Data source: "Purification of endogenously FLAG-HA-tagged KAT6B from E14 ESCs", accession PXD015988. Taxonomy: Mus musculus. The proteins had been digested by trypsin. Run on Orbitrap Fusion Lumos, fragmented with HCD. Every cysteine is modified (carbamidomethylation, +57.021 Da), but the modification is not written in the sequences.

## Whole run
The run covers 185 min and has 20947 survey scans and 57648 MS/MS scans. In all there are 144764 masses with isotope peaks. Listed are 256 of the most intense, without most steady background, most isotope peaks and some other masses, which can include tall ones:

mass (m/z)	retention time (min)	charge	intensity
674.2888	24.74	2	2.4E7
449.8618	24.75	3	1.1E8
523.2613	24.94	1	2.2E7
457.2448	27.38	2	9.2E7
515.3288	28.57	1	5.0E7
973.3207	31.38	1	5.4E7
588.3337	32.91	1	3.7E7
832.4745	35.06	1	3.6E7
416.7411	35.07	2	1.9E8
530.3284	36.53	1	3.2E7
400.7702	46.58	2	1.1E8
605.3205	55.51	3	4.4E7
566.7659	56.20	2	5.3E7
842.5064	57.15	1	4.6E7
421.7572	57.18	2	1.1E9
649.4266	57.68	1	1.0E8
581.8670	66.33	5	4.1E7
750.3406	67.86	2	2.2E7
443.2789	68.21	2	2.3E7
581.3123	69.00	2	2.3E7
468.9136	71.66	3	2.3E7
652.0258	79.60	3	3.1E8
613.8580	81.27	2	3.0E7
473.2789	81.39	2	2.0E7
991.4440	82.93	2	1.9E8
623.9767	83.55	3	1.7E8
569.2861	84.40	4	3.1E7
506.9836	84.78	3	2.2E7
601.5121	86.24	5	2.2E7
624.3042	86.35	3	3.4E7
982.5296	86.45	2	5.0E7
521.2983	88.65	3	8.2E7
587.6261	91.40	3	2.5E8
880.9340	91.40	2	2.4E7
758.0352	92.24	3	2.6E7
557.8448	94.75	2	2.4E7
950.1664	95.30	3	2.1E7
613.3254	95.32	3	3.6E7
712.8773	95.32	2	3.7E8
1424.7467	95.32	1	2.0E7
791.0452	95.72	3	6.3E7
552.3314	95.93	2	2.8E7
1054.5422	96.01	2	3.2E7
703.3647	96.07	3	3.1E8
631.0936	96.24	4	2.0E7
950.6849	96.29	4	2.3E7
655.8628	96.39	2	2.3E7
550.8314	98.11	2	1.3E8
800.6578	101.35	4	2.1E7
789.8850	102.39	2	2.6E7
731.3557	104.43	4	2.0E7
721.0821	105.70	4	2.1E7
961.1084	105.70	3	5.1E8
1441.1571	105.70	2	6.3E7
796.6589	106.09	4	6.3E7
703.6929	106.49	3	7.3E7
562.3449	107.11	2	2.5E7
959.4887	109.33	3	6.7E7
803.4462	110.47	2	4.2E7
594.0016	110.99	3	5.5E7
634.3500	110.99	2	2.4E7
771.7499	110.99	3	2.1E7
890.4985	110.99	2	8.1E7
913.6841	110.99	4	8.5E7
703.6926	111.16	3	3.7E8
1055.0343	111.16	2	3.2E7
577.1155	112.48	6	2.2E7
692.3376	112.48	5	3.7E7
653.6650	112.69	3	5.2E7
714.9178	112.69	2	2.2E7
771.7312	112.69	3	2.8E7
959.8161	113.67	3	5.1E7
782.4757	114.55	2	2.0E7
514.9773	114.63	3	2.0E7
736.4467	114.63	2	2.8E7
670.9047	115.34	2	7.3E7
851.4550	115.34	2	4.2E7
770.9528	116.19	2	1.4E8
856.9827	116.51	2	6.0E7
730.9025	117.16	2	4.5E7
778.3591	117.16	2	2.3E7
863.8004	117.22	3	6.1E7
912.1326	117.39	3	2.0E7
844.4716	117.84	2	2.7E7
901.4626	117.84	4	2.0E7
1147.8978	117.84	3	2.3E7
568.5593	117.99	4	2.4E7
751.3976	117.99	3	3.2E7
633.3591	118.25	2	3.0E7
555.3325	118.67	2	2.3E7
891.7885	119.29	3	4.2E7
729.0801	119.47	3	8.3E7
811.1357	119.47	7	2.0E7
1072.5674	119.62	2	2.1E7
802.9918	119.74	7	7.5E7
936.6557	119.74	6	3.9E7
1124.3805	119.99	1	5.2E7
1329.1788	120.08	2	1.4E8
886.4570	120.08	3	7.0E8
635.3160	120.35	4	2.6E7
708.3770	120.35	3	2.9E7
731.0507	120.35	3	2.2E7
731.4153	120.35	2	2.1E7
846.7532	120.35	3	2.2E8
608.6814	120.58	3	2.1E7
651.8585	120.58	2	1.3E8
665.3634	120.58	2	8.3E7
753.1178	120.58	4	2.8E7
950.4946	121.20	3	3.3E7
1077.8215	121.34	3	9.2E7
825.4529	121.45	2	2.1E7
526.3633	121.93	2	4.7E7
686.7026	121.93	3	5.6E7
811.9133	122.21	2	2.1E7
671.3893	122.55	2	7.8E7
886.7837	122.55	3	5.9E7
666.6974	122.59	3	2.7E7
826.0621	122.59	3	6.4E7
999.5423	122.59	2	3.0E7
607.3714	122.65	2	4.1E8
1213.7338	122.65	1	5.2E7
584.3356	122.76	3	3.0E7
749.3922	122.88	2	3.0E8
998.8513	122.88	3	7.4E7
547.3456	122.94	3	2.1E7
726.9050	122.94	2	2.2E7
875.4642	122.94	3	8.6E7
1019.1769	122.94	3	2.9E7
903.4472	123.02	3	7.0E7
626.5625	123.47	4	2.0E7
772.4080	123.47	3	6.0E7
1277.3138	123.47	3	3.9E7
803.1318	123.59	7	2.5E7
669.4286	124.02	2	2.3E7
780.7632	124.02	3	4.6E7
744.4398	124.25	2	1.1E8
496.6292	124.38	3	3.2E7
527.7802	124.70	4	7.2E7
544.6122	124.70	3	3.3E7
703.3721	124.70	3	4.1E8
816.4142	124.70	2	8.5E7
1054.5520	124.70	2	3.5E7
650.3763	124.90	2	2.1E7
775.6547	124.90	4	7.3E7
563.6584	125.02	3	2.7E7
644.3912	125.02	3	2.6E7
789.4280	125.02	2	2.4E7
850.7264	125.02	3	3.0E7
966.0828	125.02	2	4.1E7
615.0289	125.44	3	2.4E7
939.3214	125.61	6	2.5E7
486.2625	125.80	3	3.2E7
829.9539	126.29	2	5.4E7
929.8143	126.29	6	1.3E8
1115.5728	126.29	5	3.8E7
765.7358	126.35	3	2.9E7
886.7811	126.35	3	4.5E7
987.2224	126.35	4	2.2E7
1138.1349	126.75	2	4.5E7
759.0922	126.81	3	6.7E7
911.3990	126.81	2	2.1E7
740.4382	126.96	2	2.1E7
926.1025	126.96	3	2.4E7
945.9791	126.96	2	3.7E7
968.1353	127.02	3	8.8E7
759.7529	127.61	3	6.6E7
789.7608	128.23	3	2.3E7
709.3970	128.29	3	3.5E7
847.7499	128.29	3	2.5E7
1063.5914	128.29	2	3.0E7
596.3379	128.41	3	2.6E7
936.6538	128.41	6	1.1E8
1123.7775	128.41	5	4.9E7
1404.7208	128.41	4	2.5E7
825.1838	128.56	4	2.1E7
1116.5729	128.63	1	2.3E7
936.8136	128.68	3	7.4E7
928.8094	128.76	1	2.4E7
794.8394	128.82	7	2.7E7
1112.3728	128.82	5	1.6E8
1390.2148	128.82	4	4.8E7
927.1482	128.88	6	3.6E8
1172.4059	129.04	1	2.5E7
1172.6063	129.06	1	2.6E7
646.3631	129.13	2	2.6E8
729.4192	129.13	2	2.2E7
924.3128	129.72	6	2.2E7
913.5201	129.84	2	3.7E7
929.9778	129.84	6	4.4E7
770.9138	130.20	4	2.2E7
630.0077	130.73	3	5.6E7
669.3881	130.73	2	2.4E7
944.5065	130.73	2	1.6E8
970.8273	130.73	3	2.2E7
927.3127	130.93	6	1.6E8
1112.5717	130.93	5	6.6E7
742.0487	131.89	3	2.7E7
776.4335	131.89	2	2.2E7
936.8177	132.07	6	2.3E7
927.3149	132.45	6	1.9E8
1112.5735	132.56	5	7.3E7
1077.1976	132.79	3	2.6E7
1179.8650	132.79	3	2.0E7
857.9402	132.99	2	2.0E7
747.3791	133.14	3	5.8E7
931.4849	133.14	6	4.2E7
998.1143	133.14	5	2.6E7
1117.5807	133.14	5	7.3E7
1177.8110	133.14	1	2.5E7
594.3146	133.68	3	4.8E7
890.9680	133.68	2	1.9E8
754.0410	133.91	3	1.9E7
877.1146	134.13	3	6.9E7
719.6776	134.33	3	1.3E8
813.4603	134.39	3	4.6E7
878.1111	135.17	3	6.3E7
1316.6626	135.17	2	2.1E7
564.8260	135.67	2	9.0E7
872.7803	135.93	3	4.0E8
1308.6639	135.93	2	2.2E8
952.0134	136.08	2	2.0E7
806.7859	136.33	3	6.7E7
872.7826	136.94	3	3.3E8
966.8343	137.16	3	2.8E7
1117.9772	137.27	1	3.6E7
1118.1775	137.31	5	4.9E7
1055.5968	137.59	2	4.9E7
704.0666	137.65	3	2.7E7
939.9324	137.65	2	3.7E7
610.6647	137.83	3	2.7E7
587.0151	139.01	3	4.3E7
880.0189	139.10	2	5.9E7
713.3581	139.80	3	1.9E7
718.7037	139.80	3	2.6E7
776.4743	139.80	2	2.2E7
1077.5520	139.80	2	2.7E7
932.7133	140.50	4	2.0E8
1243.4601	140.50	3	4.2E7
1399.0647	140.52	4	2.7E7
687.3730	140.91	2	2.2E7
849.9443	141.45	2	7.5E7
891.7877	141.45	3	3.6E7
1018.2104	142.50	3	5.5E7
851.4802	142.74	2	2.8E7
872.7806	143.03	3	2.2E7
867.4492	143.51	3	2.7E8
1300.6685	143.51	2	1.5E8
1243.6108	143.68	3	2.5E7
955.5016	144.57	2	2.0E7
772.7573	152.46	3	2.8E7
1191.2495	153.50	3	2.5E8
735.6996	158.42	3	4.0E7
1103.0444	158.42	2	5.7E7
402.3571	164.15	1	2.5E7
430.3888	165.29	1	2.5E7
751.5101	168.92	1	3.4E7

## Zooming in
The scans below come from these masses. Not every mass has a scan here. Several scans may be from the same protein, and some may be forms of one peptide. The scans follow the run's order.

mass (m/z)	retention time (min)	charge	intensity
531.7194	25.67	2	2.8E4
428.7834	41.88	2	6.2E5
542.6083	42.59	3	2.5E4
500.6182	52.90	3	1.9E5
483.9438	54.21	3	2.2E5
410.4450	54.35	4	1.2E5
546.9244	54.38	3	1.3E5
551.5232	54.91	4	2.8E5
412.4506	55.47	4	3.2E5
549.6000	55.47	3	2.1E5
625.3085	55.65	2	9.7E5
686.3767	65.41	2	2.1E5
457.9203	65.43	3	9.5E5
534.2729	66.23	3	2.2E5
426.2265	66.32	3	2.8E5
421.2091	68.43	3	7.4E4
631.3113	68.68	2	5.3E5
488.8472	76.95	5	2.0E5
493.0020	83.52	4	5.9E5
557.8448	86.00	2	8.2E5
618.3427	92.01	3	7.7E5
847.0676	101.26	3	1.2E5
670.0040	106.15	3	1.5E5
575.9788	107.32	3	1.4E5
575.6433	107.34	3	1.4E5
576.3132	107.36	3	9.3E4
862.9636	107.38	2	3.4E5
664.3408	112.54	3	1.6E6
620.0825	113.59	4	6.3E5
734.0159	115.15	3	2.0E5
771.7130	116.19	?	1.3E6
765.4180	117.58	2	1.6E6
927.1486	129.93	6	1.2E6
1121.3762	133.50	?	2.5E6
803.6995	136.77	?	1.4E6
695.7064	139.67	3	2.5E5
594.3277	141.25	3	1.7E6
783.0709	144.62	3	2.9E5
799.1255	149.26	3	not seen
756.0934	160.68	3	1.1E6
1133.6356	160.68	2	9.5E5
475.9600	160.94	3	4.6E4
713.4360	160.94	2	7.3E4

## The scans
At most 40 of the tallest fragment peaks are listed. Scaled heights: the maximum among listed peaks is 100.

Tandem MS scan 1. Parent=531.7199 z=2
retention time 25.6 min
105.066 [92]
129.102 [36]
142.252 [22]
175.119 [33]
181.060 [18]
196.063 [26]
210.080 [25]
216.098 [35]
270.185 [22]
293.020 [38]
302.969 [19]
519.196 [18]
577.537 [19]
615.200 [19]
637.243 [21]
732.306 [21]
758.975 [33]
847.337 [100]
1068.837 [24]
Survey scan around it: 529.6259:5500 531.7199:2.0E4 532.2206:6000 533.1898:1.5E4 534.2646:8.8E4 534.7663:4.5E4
Peaks accounted for:
y1 175.119
y6 732.306
y7 847.337
b2 216.098
Putative IDs: {"SQDSDEEPR": 0.90}

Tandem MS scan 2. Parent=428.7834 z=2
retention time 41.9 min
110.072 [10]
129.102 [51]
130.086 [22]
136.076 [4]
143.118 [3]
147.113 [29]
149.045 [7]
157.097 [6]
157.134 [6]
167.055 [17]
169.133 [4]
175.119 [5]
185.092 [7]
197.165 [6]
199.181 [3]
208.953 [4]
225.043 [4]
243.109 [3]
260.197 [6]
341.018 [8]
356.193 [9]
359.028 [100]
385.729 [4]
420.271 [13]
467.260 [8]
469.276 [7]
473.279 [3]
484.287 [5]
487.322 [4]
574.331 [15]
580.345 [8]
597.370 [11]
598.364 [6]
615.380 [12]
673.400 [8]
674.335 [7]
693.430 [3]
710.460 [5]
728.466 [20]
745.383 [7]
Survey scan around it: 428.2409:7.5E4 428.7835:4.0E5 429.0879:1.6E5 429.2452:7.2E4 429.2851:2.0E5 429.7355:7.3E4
Peaks accounted for:
y1 147.113
y2 260.197
y4 487.322
y5 615.380
y6 728.466
b4 484.287
b5 597.370
b6 710.460
y1-H2O 129.102
y1-NH3 130.086
b4-NH3 467.260
b5-NH3 580.345
b6-NH3 693.430
precursor-NH3++ 420.271
int LQN 356.193
int LQNL 469.276
Putative IDs: {"KLQNLLK": 0.98}

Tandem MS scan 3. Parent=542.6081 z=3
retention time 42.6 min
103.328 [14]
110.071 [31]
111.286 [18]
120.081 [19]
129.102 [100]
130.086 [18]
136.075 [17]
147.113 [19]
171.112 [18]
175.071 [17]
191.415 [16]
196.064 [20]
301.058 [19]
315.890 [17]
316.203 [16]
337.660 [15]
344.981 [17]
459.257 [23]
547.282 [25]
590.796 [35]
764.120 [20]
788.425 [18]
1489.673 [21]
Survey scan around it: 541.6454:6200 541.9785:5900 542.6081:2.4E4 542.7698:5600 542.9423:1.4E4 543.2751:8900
Peaks accounted for:
y1 147.113
y5 459.257
y8 788.425
y11++ 547.282
y12++ 590.796
b2 175.071
y1-H2O 129.102
y1-NH3 130.086
F immonium 120.081
Putative IDs: {"SSTAVSSFANSKPGSAK": 0.90}

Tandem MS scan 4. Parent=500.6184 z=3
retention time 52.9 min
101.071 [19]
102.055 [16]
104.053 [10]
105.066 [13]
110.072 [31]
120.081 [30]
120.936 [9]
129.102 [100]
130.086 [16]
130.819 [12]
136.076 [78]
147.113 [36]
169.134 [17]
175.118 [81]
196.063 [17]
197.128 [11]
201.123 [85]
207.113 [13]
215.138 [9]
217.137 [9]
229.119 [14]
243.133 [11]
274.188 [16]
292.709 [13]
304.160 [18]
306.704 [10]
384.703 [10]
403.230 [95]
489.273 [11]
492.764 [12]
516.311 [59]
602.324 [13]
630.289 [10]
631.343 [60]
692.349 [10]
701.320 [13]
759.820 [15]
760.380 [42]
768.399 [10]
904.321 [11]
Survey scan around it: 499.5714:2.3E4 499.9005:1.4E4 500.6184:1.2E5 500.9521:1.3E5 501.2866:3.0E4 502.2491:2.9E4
Peaks accounted for:
y1 175.118
y2 304.160
y3 403.230
y4 516.311
y5 631.343
y6 760.380
b2++ 129.102
b5++ 306.704
b8++ 492.764
int DI-CO 201.123
int LE-CO 215.138
int DI 229.119
int LE 243.133
Q immonium 101.071
E immonium 102.055
Putative IDs: {"KKLELQEDIVER": 0.99}

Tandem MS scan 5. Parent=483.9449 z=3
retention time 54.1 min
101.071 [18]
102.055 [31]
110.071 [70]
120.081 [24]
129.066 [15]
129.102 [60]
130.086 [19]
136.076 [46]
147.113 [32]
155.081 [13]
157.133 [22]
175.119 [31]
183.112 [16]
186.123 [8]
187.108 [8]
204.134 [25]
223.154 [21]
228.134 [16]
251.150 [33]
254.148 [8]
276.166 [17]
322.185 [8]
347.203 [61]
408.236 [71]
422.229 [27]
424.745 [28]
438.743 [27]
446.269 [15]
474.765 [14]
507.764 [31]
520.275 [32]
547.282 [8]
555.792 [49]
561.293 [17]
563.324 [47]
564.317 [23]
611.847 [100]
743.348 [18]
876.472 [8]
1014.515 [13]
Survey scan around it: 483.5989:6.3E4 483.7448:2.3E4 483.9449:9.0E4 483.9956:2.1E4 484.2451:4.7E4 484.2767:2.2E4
Peaks accounted for:
y1 147.113
y2 204.134
y11++ 563.324
y12++ 611.847
y12+++ 408.236
b2 129.066
b3 228.134
y1-H2O 129.102
y1-NH3 130.086
y2-H2O 186.123
y2-NH3 187.108
a2 101.071
int VPG 254.148
E immonium 102.055
Putative IDs: {"GAVPGVLRPQEAAGK": 0.90}

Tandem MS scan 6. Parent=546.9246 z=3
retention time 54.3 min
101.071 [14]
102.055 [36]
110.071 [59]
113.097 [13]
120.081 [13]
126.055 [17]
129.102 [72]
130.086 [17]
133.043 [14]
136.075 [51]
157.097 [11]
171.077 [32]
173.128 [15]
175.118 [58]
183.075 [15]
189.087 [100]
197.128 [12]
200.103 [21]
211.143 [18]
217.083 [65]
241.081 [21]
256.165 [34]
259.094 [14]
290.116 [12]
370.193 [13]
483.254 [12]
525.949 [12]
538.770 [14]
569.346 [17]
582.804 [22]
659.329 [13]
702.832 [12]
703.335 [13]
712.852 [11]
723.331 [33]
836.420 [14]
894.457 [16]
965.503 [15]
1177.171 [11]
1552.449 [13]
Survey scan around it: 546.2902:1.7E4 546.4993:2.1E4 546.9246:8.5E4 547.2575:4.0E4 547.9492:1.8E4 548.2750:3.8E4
Peaks accounted for:
y1 175.118
y7 894.457
y8 965.503
y8++ 483.254
y10++ 582.804
b2 217.083
y9-NH3++ 538.770
y12-H2O++ 702.832
y12-NH3++ 703.335
a2 189.087
int AQ 200.103
int EE-H2O 241.081
int AAL 256.165
int EE 259.094
Q immonium 101.071
E immonium 102.055
H immonium 110.071
F immonium 120.081
Putative IDs: {"SEEEAQAALNHFHR": 0.90}

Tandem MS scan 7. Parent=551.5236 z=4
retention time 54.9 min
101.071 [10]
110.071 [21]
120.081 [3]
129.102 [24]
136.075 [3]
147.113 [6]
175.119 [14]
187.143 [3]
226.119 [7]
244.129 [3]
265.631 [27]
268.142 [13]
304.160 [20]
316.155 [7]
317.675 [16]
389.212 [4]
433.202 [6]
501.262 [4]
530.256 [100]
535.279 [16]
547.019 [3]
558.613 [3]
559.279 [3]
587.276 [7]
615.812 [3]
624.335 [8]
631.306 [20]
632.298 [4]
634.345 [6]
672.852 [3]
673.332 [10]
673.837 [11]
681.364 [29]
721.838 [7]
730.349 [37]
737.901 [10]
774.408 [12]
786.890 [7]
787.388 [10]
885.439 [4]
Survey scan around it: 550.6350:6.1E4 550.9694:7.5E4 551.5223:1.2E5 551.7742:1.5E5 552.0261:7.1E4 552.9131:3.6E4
Peaks accounted for:
y1 175.119
y2 304.160
y3 433.202
b15++ 885.439
precursor-NH3++++ 547.019
Q immonium 101.071
Putative IDs: {"TQENEEIVEVKEDLLEER picked at isotope +1": 0.55}

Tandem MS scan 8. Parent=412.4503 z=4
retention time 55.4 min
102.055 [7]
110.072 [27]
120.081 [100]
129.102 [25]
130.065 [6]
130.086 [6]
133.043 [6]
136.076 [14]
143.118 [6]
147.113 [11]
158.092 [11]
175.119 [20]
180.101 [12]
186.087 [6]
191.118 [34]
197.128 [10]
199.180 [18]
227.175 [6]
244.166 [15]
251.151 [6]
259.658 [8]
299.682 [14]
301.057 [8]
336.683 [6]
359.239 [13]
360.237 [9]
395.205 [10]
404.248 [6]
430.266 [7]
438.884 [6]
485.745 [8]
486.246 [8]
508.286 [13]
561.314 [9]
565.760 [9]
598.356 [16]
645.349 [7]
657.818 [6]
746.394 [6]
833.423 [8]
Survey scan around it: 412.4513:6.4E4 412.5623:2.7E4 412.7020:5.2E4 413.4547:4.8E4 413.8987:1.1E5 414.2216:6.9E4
Peaks accounted for:
y1 175.119
y3 395.205
y4 508.286
y5 645.349
y6 746.394
y7 833.423
y8++ 485.745
y9++ 565.760
y11++ 657.818
y11+++ 438.884
y1-NH3 158.092
a2 191.118
int NA 186.087
int HL 251.151
H immonium 110.072
F immonium 120.081
C(cam) immonium 133.043
Y immonium 136.076
y8++ 13C 486.246
Putative IDs: {"AFNALCHSTHLYGR": 0.99}

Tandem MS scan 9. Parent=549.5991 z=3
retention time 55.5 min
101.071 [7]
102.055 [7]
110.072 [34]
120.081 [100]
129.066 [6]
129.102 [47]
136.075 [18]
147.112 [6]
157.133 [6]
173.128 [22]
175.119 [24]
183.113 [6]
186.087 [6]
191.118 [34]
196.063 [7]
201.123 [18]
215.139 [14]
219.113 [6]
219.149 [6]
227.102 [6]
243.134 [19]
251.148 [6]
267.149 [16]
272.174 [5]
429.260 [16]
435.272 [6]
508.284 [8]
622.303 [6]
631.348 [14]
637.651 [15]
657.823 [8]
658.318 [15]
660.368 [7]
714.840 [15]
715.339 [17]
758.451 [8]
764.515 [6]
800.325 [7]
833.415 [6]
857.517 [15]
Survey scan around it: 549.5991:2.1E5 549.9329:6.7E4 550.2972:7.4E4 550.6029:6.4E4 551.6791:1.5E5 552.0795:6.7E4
Same neutral mass as scan 8, at another charge and at about the same time. The peaks in common include scan 8's y1, y4, y7 and y11++.
Peaks accounted for:
y1 175.119
y4 508.284
y7 833.415
y10++ 622.303
y11++ 657.823
y12++ 714.840
b2 219.113
a2 191.118
int NA 186.087
int HL 251.148
H immonium 110.072
F immonium 120.081
Y immonium 136.075
y12++ 13C 715.339
Putative IDs: {"AFNALCHSTHLYGR": 0.90}

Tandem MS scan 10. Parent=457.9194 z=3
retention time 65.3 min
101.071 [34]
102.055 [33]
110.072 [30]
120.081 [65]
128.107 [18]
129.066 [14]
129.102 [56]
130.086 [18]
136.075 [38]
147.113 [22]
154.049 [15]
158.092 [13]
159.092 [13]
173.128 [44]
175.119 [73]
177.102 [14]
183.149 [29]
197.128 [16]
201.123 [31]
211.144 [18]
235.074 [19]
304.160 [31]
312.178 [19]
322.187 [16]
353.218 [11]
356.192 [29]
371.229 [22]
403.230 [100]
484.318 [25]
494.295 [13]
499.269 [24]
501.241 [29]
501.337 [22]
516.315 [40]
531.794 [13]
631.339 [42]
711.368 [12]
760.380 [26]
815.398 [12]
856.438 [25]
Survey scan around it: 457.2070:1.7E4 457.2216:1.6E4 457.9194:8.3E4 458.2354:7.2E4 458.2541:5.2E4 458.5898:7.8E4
Compared with scan 4, this peptide measures about 128.10 Da lighter. Recurring here: scan 4's y1, y2, y3, y4, y5 and y6.
Peaks accounted for:
y1 175.119
y2 304.160
y3 403.230
y4 516.315
y5 631.339
y6 760.380
b3 371.229
b4 484.318
b7 856.438
y1-NH3 158.092
b3-H2O 353.218
Q immonium 101.071
E immonium 102.055
Putative IDs: {"KLELQEDIVER": 0.99}

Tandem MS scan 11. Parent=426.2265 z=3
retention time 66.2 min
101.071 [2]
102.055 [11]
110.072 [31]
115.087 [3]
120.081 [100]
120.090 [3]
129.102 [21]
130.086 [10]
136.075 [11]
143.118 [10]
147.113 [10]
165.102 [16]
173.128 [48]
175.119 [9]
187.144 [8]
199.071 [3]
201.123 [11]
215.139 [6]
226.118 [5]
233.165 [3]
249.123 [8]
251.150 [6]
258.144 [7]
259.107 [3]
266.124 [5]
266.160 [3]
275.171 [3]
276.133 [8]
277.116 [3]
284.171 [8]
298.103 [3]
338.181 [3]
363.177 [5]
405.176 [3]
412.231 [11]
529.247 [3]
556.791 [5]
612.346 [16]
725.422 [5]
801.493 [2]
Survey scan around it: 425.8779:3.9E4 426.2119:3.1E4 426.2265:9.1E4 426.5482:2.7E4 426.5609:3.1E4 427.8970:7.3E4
Peaks accounted for:
y1 147.113
y2 275.171
y3 412.231
y5 612.346
y6 725.422
b2 276.133
b3 405.176
y1-H2O 129.102
y1-NH3 130.086
y2-NH3 258.144
y9-NH3++ 556.791
b2-NH3 259.107
int LS-CO 173.128
int LS 201.123
int EF-CO 249.123
int IH 251.150
int HQ 266.124
int EF 277.116
int SIH 338.181
Q immonium 101.071
E immonium 102.055
H immonium 110.072
F immonium 120.081
Putative IDs: {"FQEFLSIHQK": 0.99}

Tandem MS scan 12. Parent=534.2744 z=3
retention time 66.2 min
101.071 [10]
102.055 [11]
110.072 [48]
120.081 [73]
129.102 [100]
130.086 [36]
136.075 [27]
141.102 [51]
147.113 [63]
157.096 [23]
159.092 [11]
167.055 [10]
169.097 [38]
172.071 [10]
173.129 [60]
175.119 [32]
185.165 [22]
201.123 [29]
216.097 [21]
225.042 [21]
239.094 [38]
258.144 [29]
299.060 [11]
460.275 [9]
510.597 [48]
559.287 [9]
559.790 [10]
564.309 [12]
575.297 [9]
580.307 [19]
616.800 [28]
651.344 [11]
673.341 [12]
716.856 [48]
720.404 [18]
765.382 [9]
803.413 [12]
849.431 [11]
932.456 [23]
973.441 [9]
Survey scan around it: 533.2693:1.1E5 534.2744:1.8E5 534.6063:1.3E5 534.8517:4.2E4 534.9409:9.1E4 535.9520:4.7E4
Peaks accounted for:
y1 147.113
y4 460.275
y5 575.297
y7 803.413
y8 932.456
y10++ 559.287
y11++ 616.800
y12++ 673.341
y13++ 716.856
y14++ 765.382
b2 169.097
y1-H2O 129.102
y1-NH3 130.086
y2-H2O 258.144
b7-H2O 651.344
a2 141.102
E immonium 102.055
y10++ 13C 559.790
Putative IDs: {"APSIDGKEDLDLAEK": 0.99}

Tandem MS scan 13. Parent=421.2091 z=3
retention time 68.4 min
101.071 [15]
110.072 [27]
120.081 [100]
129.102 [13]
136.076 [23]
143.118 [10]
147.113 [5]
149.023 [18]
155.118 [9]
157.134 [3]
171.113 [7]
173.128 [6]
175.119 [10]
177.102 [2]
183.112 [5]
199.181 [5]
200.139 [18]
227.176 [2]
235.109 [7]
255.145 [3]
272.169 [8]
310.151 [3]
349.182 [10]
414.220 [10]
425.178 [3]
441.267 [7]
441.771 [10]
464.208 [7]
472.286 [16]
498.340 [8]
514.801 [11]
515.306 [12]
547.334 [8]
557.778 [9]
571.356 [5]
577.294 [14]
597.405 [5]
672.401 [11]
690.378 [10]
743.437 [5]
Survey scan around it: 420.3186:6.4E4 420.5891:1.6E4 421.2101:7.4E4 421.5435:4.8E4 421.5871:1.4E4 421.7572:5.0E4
Peaks accounted for:
y1 175.119
y3 349.182
y4 464.208
y5 577.294
y6 690.378
y7++ 414.220
y10++ 557.778
a2 235.109
int IL-CO 199.181
int IL 227.176
int TAH 310.151
int DTAH 425.178
H immonium 110.072
F immonium 120.081
Putative IDs: {"FDTAHILDSSR": 0.99}

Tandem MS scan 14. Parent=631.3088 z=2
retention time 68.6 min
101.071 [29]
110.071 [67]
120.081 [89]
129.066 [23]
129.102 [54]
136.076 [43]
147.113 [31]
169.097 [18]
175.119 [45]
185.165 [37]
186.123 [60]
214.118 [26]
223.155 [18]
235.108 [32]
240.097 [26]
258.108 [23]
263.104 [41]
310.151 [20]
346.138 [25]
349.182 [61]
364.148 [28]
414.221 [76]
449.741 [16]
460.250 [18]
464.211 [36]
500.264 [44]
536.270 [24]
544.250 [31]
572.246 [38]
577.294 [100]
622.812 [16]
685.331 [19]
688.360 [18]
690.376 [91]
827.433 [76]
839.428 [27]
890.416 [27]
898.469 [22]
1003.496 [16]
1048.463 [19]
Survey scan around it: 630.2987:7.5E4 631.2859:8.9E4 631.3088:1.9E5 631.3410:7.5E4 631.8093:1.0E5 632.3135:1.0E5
The same neutral mass as scan 13, at another charge and at about the same time. Recurring here: that scan's y1, y3, y4, y5, y6 and y7++.
Peaks accounted for:
y1 175.119
y3 349.182
y4 464.211
y5 577.294
y6 690.376
y7 827.433
y7++ 414.221
y8 898.469
y8++ 449.741
y9++ 500.264
b2 263.104
b3 364.148
b5 572.246
b6 685.331
b10++ 544.250
b3-H2O 346.138
a2 235.108
int TAH 310.151
H immonium 110.071
F immonium 120.081
Putative IDs: {"FDTAHILDSSR": 0.99}

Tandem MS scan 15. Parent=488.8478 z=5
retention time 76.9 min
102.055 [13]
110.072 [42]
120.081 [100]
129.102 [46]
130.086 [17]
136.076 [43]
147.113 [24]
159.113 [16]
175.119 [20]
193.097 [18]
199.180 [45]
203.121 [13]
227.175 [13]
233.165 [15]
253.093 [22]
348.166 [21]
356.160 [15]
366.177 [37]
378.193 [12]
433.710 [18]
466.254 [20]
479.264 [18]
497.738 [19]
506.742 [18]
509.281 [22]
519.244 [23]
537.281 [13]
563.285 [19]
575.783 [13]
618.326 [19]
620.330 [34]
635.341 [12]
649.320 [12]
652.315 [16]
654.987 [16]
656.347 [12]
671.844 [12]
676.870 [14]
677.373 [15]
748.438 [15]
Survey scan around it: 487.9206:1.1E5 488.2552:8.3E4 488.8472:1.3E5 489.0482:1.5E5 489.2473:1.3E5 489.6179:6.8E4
Peaks accounted for:
y1 175.119
y5 618.326
y6++ 378.193
y8++ 506.742
y9++ 563.285
b2 253.093
b3 366.177
b4 479.264
y7-NH3++ 433.710
y8-H2O++ 497.738
b3-H2O 348.166
b11-H2O++ 649.320
E immonium 102.055
H immonium 110.072
Y immonium 136.076
Putative IDs: {"HDLLSSYKEELLEQHQESVR": 0.90}

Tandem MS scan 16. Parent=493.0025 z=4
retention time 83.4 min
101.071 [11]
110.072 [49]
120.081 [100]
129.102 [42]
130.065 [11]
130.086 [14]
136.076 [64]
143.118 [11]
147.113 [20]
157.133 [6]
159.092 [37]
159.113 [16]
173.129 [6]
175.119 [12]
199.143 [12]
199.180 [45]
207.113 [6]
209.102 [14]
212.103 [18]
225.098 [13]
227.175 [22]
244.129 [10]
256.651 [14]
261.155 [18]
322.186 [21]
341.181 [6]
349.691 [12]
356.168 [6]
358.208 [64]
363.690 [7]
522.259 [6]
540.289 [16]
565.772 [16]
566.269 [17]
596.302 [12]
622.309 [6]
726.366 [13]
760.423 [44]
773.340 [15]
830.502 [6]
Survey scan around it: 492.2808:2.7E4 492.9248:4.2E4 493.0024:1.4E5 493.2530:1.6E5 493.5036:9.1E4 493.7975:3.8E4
Peaks accounted for:
y1 147.113
y2 261.155
y3 358.208
y8++ 522.259
y9++ 565.772
y10++ 622.309
b3 322.186
b5 540.289
b6 726.366
b6++ 363.690
b10++ 596.302
y1-H2O 129.102
y1-NH3 130.086
y2-NH3 244.129
y3-NH3 341.181
a2 157.133
int AH 209.102
int PN 212.103
int SH 225.098
int AHF 356.168
Q immonium 101.071
H immonium 110.072
F immonium 120.081
W immonium 159.092
y9++ 13C 566.269
Putative IDs: {"LAHFAWISHQCFLPNK": 0.99}

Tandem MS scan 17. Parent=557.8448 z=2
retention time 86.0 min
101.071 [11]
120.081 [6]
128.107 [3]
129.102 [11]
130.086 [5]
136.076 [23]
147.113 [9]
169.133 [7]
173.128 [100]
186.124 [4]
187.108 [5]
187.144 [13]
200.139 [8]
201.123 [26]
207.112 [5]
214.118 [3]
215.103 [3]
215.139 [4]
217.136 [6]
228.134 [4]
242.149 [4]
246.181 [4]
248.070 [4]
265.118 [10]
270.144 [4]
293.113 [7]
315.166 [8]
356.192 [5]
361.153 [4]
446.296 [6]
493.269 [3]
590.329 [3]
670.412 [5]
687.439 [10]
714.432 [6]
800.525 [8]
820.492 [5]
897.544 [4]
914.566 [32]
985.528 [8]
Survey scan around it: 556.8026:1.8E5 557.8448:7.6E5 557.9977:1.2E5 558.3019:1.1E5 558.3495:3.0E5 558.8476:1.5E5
Peaks accounted for:
y1 147.113
y2 246.181
y4 446.296
y6 687.439
y7 800.525
y8 914.566
b2 201.123
b3 315.166
y1-H2O 129.102
y1-NH3 130.086
y6-NH3 670.412
y8-NH3 897.544
a2 173.128
int VN-CO 186.124
int NL-CO 200.139
int VN 214.118
int NL 228.134
int LQ 242.149
int NLQ 356.192
Q immonium 101.071
Putative IDs: {"TVNLQLSLVK": 0.99}

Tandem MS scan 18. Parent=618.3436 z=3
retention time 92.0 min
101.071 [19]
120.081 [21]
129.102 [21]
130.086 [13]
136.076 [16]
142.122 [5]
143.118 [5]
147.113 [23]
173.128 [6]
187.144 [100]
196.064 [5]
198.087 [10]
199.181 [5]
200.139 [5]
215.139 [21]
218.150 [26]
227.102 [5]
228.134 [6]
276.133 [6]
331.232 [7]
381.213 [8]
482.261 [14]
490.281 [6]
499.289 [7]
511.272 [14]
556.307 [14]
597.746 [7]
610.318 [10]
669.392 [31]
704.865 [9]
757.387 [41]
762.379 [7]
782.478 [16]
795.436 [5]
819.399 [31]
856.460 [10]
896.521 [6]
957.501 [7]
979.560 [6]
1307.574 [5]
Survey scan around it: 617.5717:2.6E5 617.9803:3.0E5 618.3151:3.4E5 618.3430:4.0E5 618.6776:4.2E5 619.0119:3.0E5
Peaks accounted for:
y1 147.113
y2 218.150
y3 381.213
y4 482.261
y5 610.318
y6 757.387
y7 856.460
y8 957.501
b2 200.139
b5 556.307
b6 669.392
b7 782.478
b8 896.521
b9++ 499.289
y1-H2O 129.102
y1-NH3 130.086
b9-H2O 979.560
b9-H2O++ 490.281
int IN 228.134
int FQ 276.133
Q immonium 101.071
F immonium 120.081
Y immonium 136.076
Putative IDs: {"KAQEVLINTVFQTYAK": 0.99}

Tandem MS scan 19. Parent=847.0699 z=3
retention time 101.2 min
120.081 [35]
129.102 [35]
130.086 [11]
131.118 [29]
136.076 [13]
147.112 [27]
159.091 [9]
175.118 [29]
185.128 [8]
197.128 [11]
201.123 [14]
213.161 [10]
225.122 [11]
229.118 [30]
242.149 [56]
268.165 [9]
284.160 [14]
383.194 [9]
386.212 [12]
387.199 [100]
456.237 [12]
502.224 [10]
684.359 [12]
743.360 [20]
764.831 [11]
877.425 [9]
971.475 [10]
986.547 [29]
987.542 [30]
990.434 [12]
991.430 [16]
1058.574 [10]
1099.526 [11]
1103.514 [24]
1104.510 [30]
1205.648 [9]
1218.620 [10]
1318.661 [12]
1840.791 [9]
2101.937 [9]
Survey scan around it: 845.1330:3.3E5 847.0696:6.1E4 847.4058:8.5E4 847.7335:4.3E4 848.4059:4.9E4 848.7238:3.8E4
Peaks accounted for:
y1 175.118
y3 387.199
y4 502.224
y6 743.360
y8 971.475
y9 1099.526
b2 242.149
b2-NH3 225.122
Putative IDs: {"LQCSLDAHEICLQDIQLDPDR": 0.90}

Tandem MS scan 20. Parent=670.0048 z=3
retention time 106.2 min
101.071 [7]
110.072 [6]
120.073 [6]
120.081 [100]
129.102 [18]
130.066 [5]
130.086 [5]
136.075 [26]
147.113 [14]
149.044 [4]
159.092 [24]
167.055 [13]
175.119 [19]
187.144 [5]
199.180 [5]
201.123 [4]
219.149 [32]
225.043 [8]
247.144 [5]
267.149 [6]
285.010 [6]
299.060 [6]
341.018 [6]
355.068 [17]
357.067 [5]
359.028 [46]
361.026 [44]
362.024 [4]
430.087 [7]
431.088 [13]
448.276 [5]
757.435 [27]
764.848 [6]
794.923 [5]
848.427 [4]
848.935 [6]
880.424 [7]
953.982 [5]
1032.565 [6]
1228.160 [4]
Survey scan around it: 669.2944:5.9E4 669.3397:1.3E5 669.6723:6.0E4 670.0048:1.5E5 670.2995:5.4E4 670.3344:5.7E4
Peaks accounted for:
y1 175.119
y6 757.435
y8 1032.565
y15++ 880.424
y16++ 953.982
b2 247.144
a2 219.149
Q immonium 101.071
H immonium 110.072
F immonium 120.081
Putative IDs: {"VFGDM(ox)TGHLFQPCLVLR picked at isotope +2": 0.70}

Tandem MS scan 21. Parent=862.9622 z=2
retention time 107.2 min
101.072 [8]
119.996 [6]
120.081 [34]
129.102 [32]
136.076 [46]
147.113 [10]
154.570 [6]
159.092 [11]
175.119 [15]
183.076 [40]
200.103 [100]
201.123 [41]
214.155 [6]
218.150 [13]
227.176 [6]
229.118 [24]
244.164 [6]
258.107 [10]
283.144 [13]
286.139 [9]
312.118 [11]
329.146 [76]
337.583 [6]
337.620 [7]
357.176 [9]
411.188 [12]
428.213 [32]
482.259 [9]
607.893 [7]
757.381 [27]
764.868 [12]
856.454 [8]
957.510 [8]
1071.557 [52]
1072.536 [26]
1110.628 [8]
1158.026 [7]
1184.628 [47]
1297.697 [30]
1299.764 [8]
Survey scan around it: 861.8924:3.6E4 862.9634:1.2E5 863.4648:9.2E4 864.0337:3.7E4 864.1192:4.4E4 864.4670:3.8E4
Against scan 18, the neutral mass is about 128.10 Da lighter. The peaks in common include that scan's y1, y2, y4, y6, y7 and y8. Moved by the same mass: that scan's b5 to 428.213 (b4 here).
Peaks accounted for:
y1 147.113
y2 218.150
y4 482.259
y6 757.381
y7 856.454
y8 957.510
y9 1071.557
y10 1184.628
b2 200.103
b3 329.146
b4 428.213
y1-H2O 129.102
y2-NH3 201.123
b2-NH3 183.076
b3-NH3 312.118
b4-NH3 411.188
int LI 227.176
int EV 229.118
int QE 258.107
int QEV 357.176
Q immonium 101.072
F immonium 120.081
Y immonium 136.076
Putative IDs: {"AQEVLINTVFQTYAK": 0.99}

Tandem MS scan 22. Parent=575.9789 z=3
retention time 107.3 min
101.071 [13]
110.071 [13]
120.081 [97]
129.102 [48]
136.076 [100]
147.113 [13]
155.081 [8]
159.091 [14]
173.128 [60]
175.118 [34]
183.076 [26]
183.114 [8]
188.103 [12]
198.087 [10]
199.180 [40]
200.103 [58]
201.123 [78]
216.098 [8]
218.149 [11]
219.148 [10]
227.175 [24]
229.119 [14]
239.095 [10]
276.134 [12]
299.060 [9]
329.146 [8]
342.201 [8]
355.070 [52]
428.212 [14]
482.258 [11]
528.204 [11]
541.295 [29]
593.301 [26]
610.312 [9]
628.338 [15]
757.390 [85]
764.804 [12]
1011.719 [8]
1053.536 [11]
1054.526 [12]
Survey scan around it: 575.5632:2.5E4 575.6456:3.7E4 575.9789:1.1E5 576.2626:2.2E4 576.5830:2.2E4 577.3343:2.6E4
Peaks accounted for:
y1 147.113
y2 218.149
y4 482.258
y5 610.312
y6 757.390
b2 200.103
b3 329.146
b4 428.212
b5 541.295
y1-H2O 129.102
y2-NH3 201.123
y5-NH3 593.301
y9-H2O 1053.536
y9-NH3 1054.526
b2-NH3 183.076
int NT-CO 188.103
int NT-H2O 198.087
int LI-CO 199.180
int NT 216.098
int LI 227.175
int EV 229.119
int FQ 276.134
int EVL 342.201
Q immonium 101.071
F immonium 120.081
Y immonium 136.076
Putative IDs: {"AQEVLINTVFQTYAK picked at isotope +1": 0.99}

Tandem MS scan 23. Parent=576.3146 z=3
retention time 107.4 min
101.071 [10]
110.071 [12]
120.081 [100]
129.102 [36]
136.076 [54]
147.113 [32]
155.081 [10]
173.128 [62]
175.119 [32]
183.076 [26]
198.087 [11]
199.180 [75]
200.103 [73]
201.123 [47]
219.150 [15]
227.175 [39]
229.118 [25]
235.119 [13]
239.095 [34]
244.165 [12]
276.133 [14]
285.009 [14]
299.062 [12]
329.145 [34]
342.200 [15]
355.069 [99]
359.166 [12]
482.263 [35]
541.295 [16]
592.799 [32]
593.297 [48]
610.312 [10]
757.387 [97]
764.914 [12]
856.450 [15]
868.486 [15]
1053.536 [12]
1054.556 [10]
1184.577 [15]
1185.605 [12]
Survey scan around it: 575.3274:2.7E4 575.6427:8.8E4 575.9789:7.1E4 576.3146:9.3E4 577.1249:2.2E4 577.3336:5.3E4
Peaks accounted for:
y1 147.113
y4 482.263
y5 610.312
y6 757.387
y7 856.450
b2 200.103
b3 329.145
b5 541.295
y1-H2O 129.102
y2-NH3 201.123
y5-NH3 593.297
y9-H2O 1053.536
b2-NH3 183.076
int LI-CO 199.180
int LI 227.175
int EV 229.118
int FQ 276.133
int EVL 342.200
Q immonium 101.071
F immonium 120.081
Y immonium 136.076
Putative IDs: {"AQEVLINTVFQTYAK picked at isotope +2": 0.99}

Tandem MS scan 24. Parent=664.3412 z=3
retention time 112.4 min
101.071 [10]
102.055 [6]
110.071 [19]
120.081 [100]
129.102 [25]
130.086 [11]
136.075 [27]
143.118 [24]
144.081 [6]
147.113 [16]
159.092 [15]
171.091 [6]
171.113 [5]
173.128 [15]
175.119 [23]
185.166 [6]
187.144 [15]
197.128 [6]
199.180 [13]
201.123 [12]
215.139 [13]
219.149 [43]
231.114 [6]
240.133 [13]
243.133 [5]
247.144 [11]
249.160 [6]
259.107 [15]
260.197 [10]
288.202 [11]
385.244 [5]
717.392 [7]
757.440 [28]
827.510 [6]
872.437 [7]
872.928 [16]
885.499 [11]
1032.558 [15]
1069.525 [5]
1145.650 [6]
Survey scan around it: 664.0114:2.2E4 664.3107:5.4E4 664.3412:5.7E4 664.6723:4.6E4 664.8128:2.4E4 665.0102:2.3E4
Peaks accounted for:
y1 175.119
y2 288.202
y6 757.440
y7 885.499
y8 1032.558
y9 1145.650
y15++ 872.437
b2 247.144
a2 219.149
Q immonium 101.071
H immonium 110.071
F immonium 120.081
Putative IDs: {"VFGDMTGHLFQPCLVLR picked at isotope +1": 0.90}

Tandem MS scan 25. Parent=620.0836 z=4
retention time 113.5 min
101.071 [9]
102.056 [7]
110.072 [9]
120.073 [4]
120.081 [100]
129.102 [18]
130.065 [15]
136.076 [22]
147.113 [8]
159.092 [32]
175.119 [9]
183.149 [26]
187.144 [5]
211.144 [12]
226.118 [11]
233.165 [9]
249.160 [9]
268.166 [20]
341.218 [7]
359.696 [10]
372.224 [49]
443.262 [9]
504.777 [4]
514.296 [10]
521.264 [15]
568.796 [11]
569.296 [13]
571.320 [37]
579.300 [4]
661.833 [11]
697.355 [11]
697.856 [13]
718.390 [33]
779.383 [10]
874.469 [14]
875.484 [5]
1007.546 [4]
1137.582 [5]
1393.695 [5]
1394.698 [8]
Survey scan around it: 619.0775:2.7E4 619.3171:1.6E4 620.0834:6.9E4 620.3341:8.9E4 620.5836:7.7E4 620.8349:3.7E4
Peaks accounted for:
y1 147.113
y3 372.224
y4 443.262
y5 514.296
y6 571.320
y7 718.390
y7++ 359.696
y9 874.469
b4 521.264
b8 1007.546
b9++ 568.796
b10++ 661.833
b11 1393.695
b11++ 697.355
y1-H2O 129.102
int PL-CO 183.149
int PL 211.144
int PQ 226.118
int PIG 268.166
Q immonium 101.071
E immonium 102.056
H immonium 110.072
F immonium 120.081
Y immonium 136.076
W immonium 159.092
b9++ 13C 569.296
b11++ 13C 697.856
b11 13C 1394.698
Putative IDs: {"FHHVPLYLEWAPIGVFGAAPQK": 0.99}

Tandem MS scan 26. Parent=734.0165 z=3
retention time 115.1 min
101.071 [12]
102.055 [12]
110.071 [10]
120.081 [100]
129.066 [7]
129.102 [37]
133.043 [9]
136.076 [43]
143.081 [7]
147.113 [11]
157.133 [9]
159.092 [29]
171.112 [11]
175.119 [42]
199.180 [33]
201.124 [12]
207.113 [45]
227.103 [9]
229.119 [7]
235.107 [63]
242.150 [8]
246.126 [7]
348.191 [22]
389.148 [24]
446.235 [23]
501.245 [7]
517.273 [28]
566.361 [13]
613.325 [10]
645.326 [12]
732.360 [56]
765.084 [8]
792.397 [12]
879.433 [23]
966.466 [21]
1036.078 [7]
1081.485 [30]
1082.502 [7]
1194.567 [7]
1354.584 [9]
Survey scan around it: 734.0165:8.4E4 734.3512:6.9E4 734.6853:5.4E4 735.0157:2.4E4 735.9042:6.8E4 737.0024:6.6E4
Peaks accounted for:
y1 175.119
y4 446.235
y5 517.273
y6 645.326
y7 732.360
y8 879.433
y9 966.466
y10 1081.485
y11 1194.567
y12 1354.584
b2 235.107
b3 348.191
a2 207.113
int AA 143.081
int ID-CO 201.124
int ID 229.119
int CLD 389.148
Q immonium 101.071
E immonium 102.055
F immonium 120.081
C(cam) immonium 133.043
Putative IDs: {"SFLIDNGVCLDSFSQAAAER": 0.99}

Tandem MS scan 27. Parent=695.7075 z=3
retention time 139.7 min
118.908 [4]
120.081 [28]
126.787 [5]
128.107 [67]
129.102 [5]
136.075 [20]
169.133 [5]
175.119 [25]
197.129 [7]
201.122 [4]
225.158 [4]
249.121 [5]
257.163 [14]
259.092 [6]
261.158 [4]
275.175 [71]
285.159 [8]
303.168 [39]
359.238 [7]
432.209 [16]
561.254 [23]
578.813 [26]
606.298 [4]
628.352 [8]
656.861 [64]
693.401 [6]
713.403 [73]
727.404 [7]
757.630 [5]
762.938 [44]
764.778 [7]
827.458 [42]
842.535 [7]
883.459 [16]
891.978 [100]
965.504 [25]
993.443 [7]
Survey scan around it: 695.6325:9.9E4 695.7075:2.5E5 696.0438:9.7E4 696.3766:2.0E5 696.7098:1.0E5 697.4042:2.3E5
Peaks accounted for:
y1 175.119
y3 359.238
y7 727.404
y10++ 578.813
y11++ 628.352
y12++ 656.861
y13++ 713.403
y14++ 762.938
y15++ 827.458
y16++ 891.978
y17++ 965.504
b2 303.168
b3 432.209
b4 561.254
y16-NH3++ 883.459
b2-H2O 285.159
a1 128.107
a2 275.175
int EE 259.092
F immonium 120.081
Putative IDs: {"(ac)-LFEEVLGVICRPAAEALR": 0.80}

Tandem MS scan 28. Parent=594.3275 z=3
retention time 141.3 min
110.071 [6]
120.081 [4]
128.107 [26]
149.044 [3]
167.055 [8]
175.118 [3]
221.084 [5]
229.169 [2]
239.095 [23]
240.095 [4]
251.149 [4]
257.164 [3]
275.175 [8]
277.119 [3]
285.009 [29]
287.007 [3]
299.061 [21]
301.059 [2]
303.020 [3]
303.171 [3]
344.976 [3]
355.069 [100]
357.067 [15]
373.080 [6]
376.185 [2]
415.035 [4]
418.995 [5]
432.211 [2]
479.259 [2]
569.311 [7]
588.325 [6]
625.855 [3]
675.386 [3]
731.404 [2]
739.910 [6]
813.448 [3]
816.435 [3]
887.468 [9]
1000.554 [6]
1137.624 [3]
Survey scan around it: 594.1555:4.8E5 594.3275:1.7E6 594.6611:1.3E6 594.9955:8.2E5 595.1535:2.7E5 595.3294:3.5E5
Peaks accounted for:
y1 175.118
y4 588.325
y6 816.435
y7 887.468
y8 1000.554
y9 1137.624
y9++ 569.311
y10++ 625.855
y11++ 675.386
y12++ 739.910
y13++ 813.448
b2 303.171
b3 432.211
y12-NH3++ 731.404
a1 128.107
a2 275.175
int FEV 376.185
int EVIH 479.259
H immonium 110.071
F immonium 120.081
Putative IDs: {"(ac)-LFEVIHLALDHYLR": 0.85}

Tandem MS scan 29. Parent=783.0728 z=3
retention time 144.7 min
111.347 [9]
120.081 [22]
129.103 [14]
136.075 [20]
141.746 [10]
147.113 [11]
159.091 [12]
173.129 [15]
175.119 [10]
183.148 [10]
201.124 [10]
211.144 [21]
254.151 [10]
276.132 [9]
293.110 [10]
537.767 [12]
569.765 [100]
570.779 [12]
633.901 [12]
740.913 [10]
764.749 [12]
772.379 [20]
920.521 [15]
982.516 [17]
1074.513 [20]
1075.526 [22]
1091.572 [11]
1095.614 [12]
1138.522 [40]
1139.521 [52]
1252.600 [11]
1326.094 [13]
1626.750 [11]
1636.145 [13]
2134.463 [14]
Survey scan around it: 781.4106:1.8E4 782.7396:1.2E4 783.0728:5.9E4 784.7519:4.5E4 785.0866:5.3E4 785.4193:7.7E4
Peaks accounted for:
y1 147.113
y9 1138.522
y9++ 569.765
b8 772.379
b10 982.516
b11 1095.614
y1-H2O 129.103
y9-CH4SO++ 537.767
int PGV 254.151
F immonium 120.081
W immonium 159.091
y9 13C 1139.521
Putative IDs: {"AALDSSNLPLLLPGVEM(ox)EFWK picked at isotope +1": 0.90}

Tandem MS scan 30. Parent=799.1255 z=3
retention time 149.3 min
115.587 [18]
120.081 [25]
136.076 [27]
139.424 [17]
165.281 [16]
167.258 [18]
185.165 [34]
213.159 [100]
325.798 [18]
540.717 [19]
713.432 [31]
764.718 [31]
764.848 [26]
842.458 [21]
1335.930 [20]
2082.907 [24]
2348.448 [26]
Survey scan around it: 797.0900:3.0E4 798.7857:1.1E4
Peaks accounted for:
y6 713.432
y7 842.458
b2 213.159
a2 185.165
F immonium 120.081
Putative IDs: {"VLLPEGGITAIVEFLEPLEARK picked at isotope +1": 0.60}

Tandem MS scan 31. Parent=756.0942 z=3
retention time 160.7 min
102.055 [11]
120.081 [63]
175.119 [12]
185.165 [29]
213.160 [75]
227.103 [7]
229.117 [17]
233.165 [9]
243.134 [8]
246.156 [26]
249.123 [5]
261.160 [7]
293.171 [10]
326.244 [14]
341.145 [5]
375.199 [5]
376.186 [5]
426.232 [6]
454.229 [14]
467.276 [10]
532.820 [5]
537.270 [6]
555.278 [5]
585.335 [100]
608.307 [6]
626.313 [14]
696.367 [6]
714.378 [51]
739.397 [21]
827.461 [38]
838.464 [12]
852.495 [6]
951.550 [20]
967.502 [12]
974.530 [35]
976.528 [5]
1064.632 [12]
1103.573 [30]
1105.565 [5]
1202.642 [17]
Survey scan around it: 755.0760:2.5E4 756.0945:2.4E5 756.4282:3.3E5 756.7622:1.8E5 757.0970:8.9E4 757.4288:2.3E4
Peaks accounted for:
y1 175.119
y2 246.156
y3 375.199
y5 585.335
y5++ 293.171
y6 714.378
y7 827.461
y8 974.530
y9 1103.573
y10 1202.642
b2 213.160
b3 326.244
b10 951.550
b11 1064.632
y6-H2O 696.367
a2 185.165
int PE 227.103
int VE 229.117
int FL-CO 233.165
int LE 243.134
int FL 261.160
int PEGG 341.145
int VEF 376.186
int PEGGI 454.229
int PEGGIT 555.278
E immonium 102.055
F immonium 120.081
Putative IDs: {"VLLPEGGITAIVEFLEPLEAR": 0.99}

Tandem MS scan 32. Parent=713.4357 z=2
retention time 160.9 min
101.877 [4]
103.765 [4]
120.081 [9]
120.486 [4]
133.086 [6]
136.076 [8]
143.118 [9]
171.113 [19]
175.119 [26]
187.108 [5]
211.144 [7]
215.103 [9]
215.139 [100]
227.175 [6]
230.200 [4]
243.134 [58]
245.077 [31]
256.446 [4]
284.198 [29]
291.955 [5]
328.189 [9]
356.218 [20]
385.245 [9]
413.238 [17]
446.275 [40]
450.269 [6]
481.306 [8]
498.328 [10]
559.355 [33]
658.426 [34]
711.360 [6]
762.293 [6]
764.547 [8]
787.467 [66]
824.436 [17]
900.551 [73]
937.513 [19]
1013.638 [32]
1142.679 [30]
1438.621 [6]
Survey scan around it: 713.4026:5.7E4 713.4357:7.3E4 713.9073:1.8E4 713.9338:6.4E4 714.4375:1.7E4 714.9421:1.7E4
Peaks accounted for:
y1 175.119
y4 446.275
y5 559.355
y6 658.426
y7 787.467
y8 900.551
y9 1013.638
y10 1142.679
b2 171.113
b3 284.198
b4 413.238
a2 143.118
a4 385.245
int LE-CO 215.139
int LL 227.175
int LE 243.134
int LLE 356.218
Putative IDs: {"GLLELLEVISALR": 0.99}

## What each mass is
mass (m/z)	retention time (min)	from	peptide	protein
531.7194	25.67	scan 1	SQDSDEEPR	Brd8
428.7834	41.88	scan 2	KLQNLLK	Urb2
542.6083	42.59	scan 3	SSTAVSSFANSKPGSAK	Cul4b
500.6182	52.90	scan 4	KKLELQEDIVER	Urb2
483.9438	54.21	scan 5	GAVPGVLRPQEAAGK	Rbm19
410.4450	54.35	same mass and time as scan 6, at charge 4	SEEEAQAALNHFHR	Rbm19
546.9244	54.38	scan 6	SEEEAQAALNHFHR	Rbm19
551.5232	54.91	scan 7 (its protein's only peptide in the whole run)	TQENEEIVEVKEDLLEER picked at isotope +1 (uncertain)	Kat6a, if the peptide is right (rests on one peptide)
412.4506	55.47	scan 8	AFNALCHSTHLYGR	Rbm19
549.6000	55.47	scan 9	AFNALCHSTHLYGR	Rbm19
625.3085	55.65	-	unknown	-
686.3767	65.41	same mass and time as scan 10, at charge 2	KLELQEDIVER	Urb2
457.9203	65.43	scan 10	KLELQEDIVER	Urb2
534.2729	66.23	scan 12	APSIDGKEDLDLAEK	Brd8
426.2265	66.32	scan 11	FQEFLSIHQK	Rbm19
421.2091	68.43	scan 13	FDTAHILDSSR	Urb2
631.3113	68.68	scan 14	FDTAHILDSSR	Urb2
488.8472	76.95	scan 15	HDLLSSYKEELLEQHQESVR	Urb2
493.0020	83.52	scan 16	LAHFAWISHQCFLPNK	Urb2
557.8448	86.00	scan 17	TVNLQLSLVK	Urb2
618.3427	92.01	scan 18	KAQEVLINTVFQTYAK	Urb2
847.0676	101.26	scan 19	LQCSLDAHEICLQDIQLDPDR	Gabpa
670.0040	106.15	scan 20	VFGDM(ox)TGHLFQPCLVLR picked at isotope +2 (uncertain)	Urb2, if the peptide is right
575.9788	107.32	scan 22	AQEVLINTVFQTYAK picked at isotope +1	Urb2
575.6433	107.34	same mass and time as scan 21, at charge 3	AQEVLINTVFQTYAK	Urb2
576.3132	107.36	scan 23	AQEVLINTVFQTYAK picked at isotope +2	Urb2
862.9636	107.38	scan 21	AQEVLINTVFQTYAK	Urb2
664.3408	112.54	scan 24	VFGDMTGHLFQPCLVLR picked at isotope +1	Urb2
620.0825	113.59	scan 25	FHHVPLYLEWAPIGVFGAAPQK	Rbm19
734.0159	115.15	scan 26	SFLIDNGVCLDSFSQAAAER	Rbm19
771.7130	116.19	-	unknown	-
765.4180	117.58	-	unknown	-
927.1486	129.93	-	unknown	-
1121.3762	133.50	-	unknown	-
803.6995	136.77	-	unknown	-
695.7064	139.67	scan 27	(ac)-LFEEVLGVICRPAAEALR (uncertain)	Urb2, if the peptide is right
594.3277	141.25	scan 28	(ac)-LFEVIHLALDHYLR	Urb2
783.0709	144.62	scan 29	AALDSSNLPLLLPGVEM(ox)EFWK picked at isotope +1	Urb2
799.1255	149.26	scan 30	VLLPEGGITAIVEFLEPLEARK picked at isotope +1 (uncertain)	Rbm19, if the peptide is right
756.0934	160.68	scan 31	VLLPEGGITAIVEFLEPLEAR	Rbm19
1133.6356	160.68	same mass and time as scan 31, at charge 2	VLLPEGGITAIVEFLEPLEAR	Rbm19
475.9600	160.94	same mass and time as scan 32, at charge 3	GLLELLEVISALR	Urb2
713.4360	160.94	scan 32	GLLELLEVISALR	Urb2

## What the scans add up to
- Scans 1 and 12: 2 peptides of Bromodomain-containing protein 8 (Brd8, Q8R3B7). These scans cover residues 458-472 and 614-622 of its 951 residues.
- Scans 2, 4, 10, 13, 14, 15, 16, 17, 18, 21, 22, 23, 24, 28, 29 and 32: 13 peptides of URB2 ribosome biogenesis 2 homolog (S. cerevisiae) (Urb2, E9Q7L1). These scans cover residues 25-40, 58-69, 82-88, 92-101, 169-182, 193-209, 248-267, 447-462, 637-657, 702-712 and 894-906 of its 1524 residues. Scans 20 and 27 may belong here too.
- Scans 5, 6, 8, 9, 11, 25, 26 and 31: 7 peptides of Probable RNA-binding protein 19 (Rbm19, Q8R3C6). These scans cover residues 51-64, 132-141, 265-279, 562-581, 613-633, 644-665 and 882-895 of its 952 residues. Scan 30 may belong here too.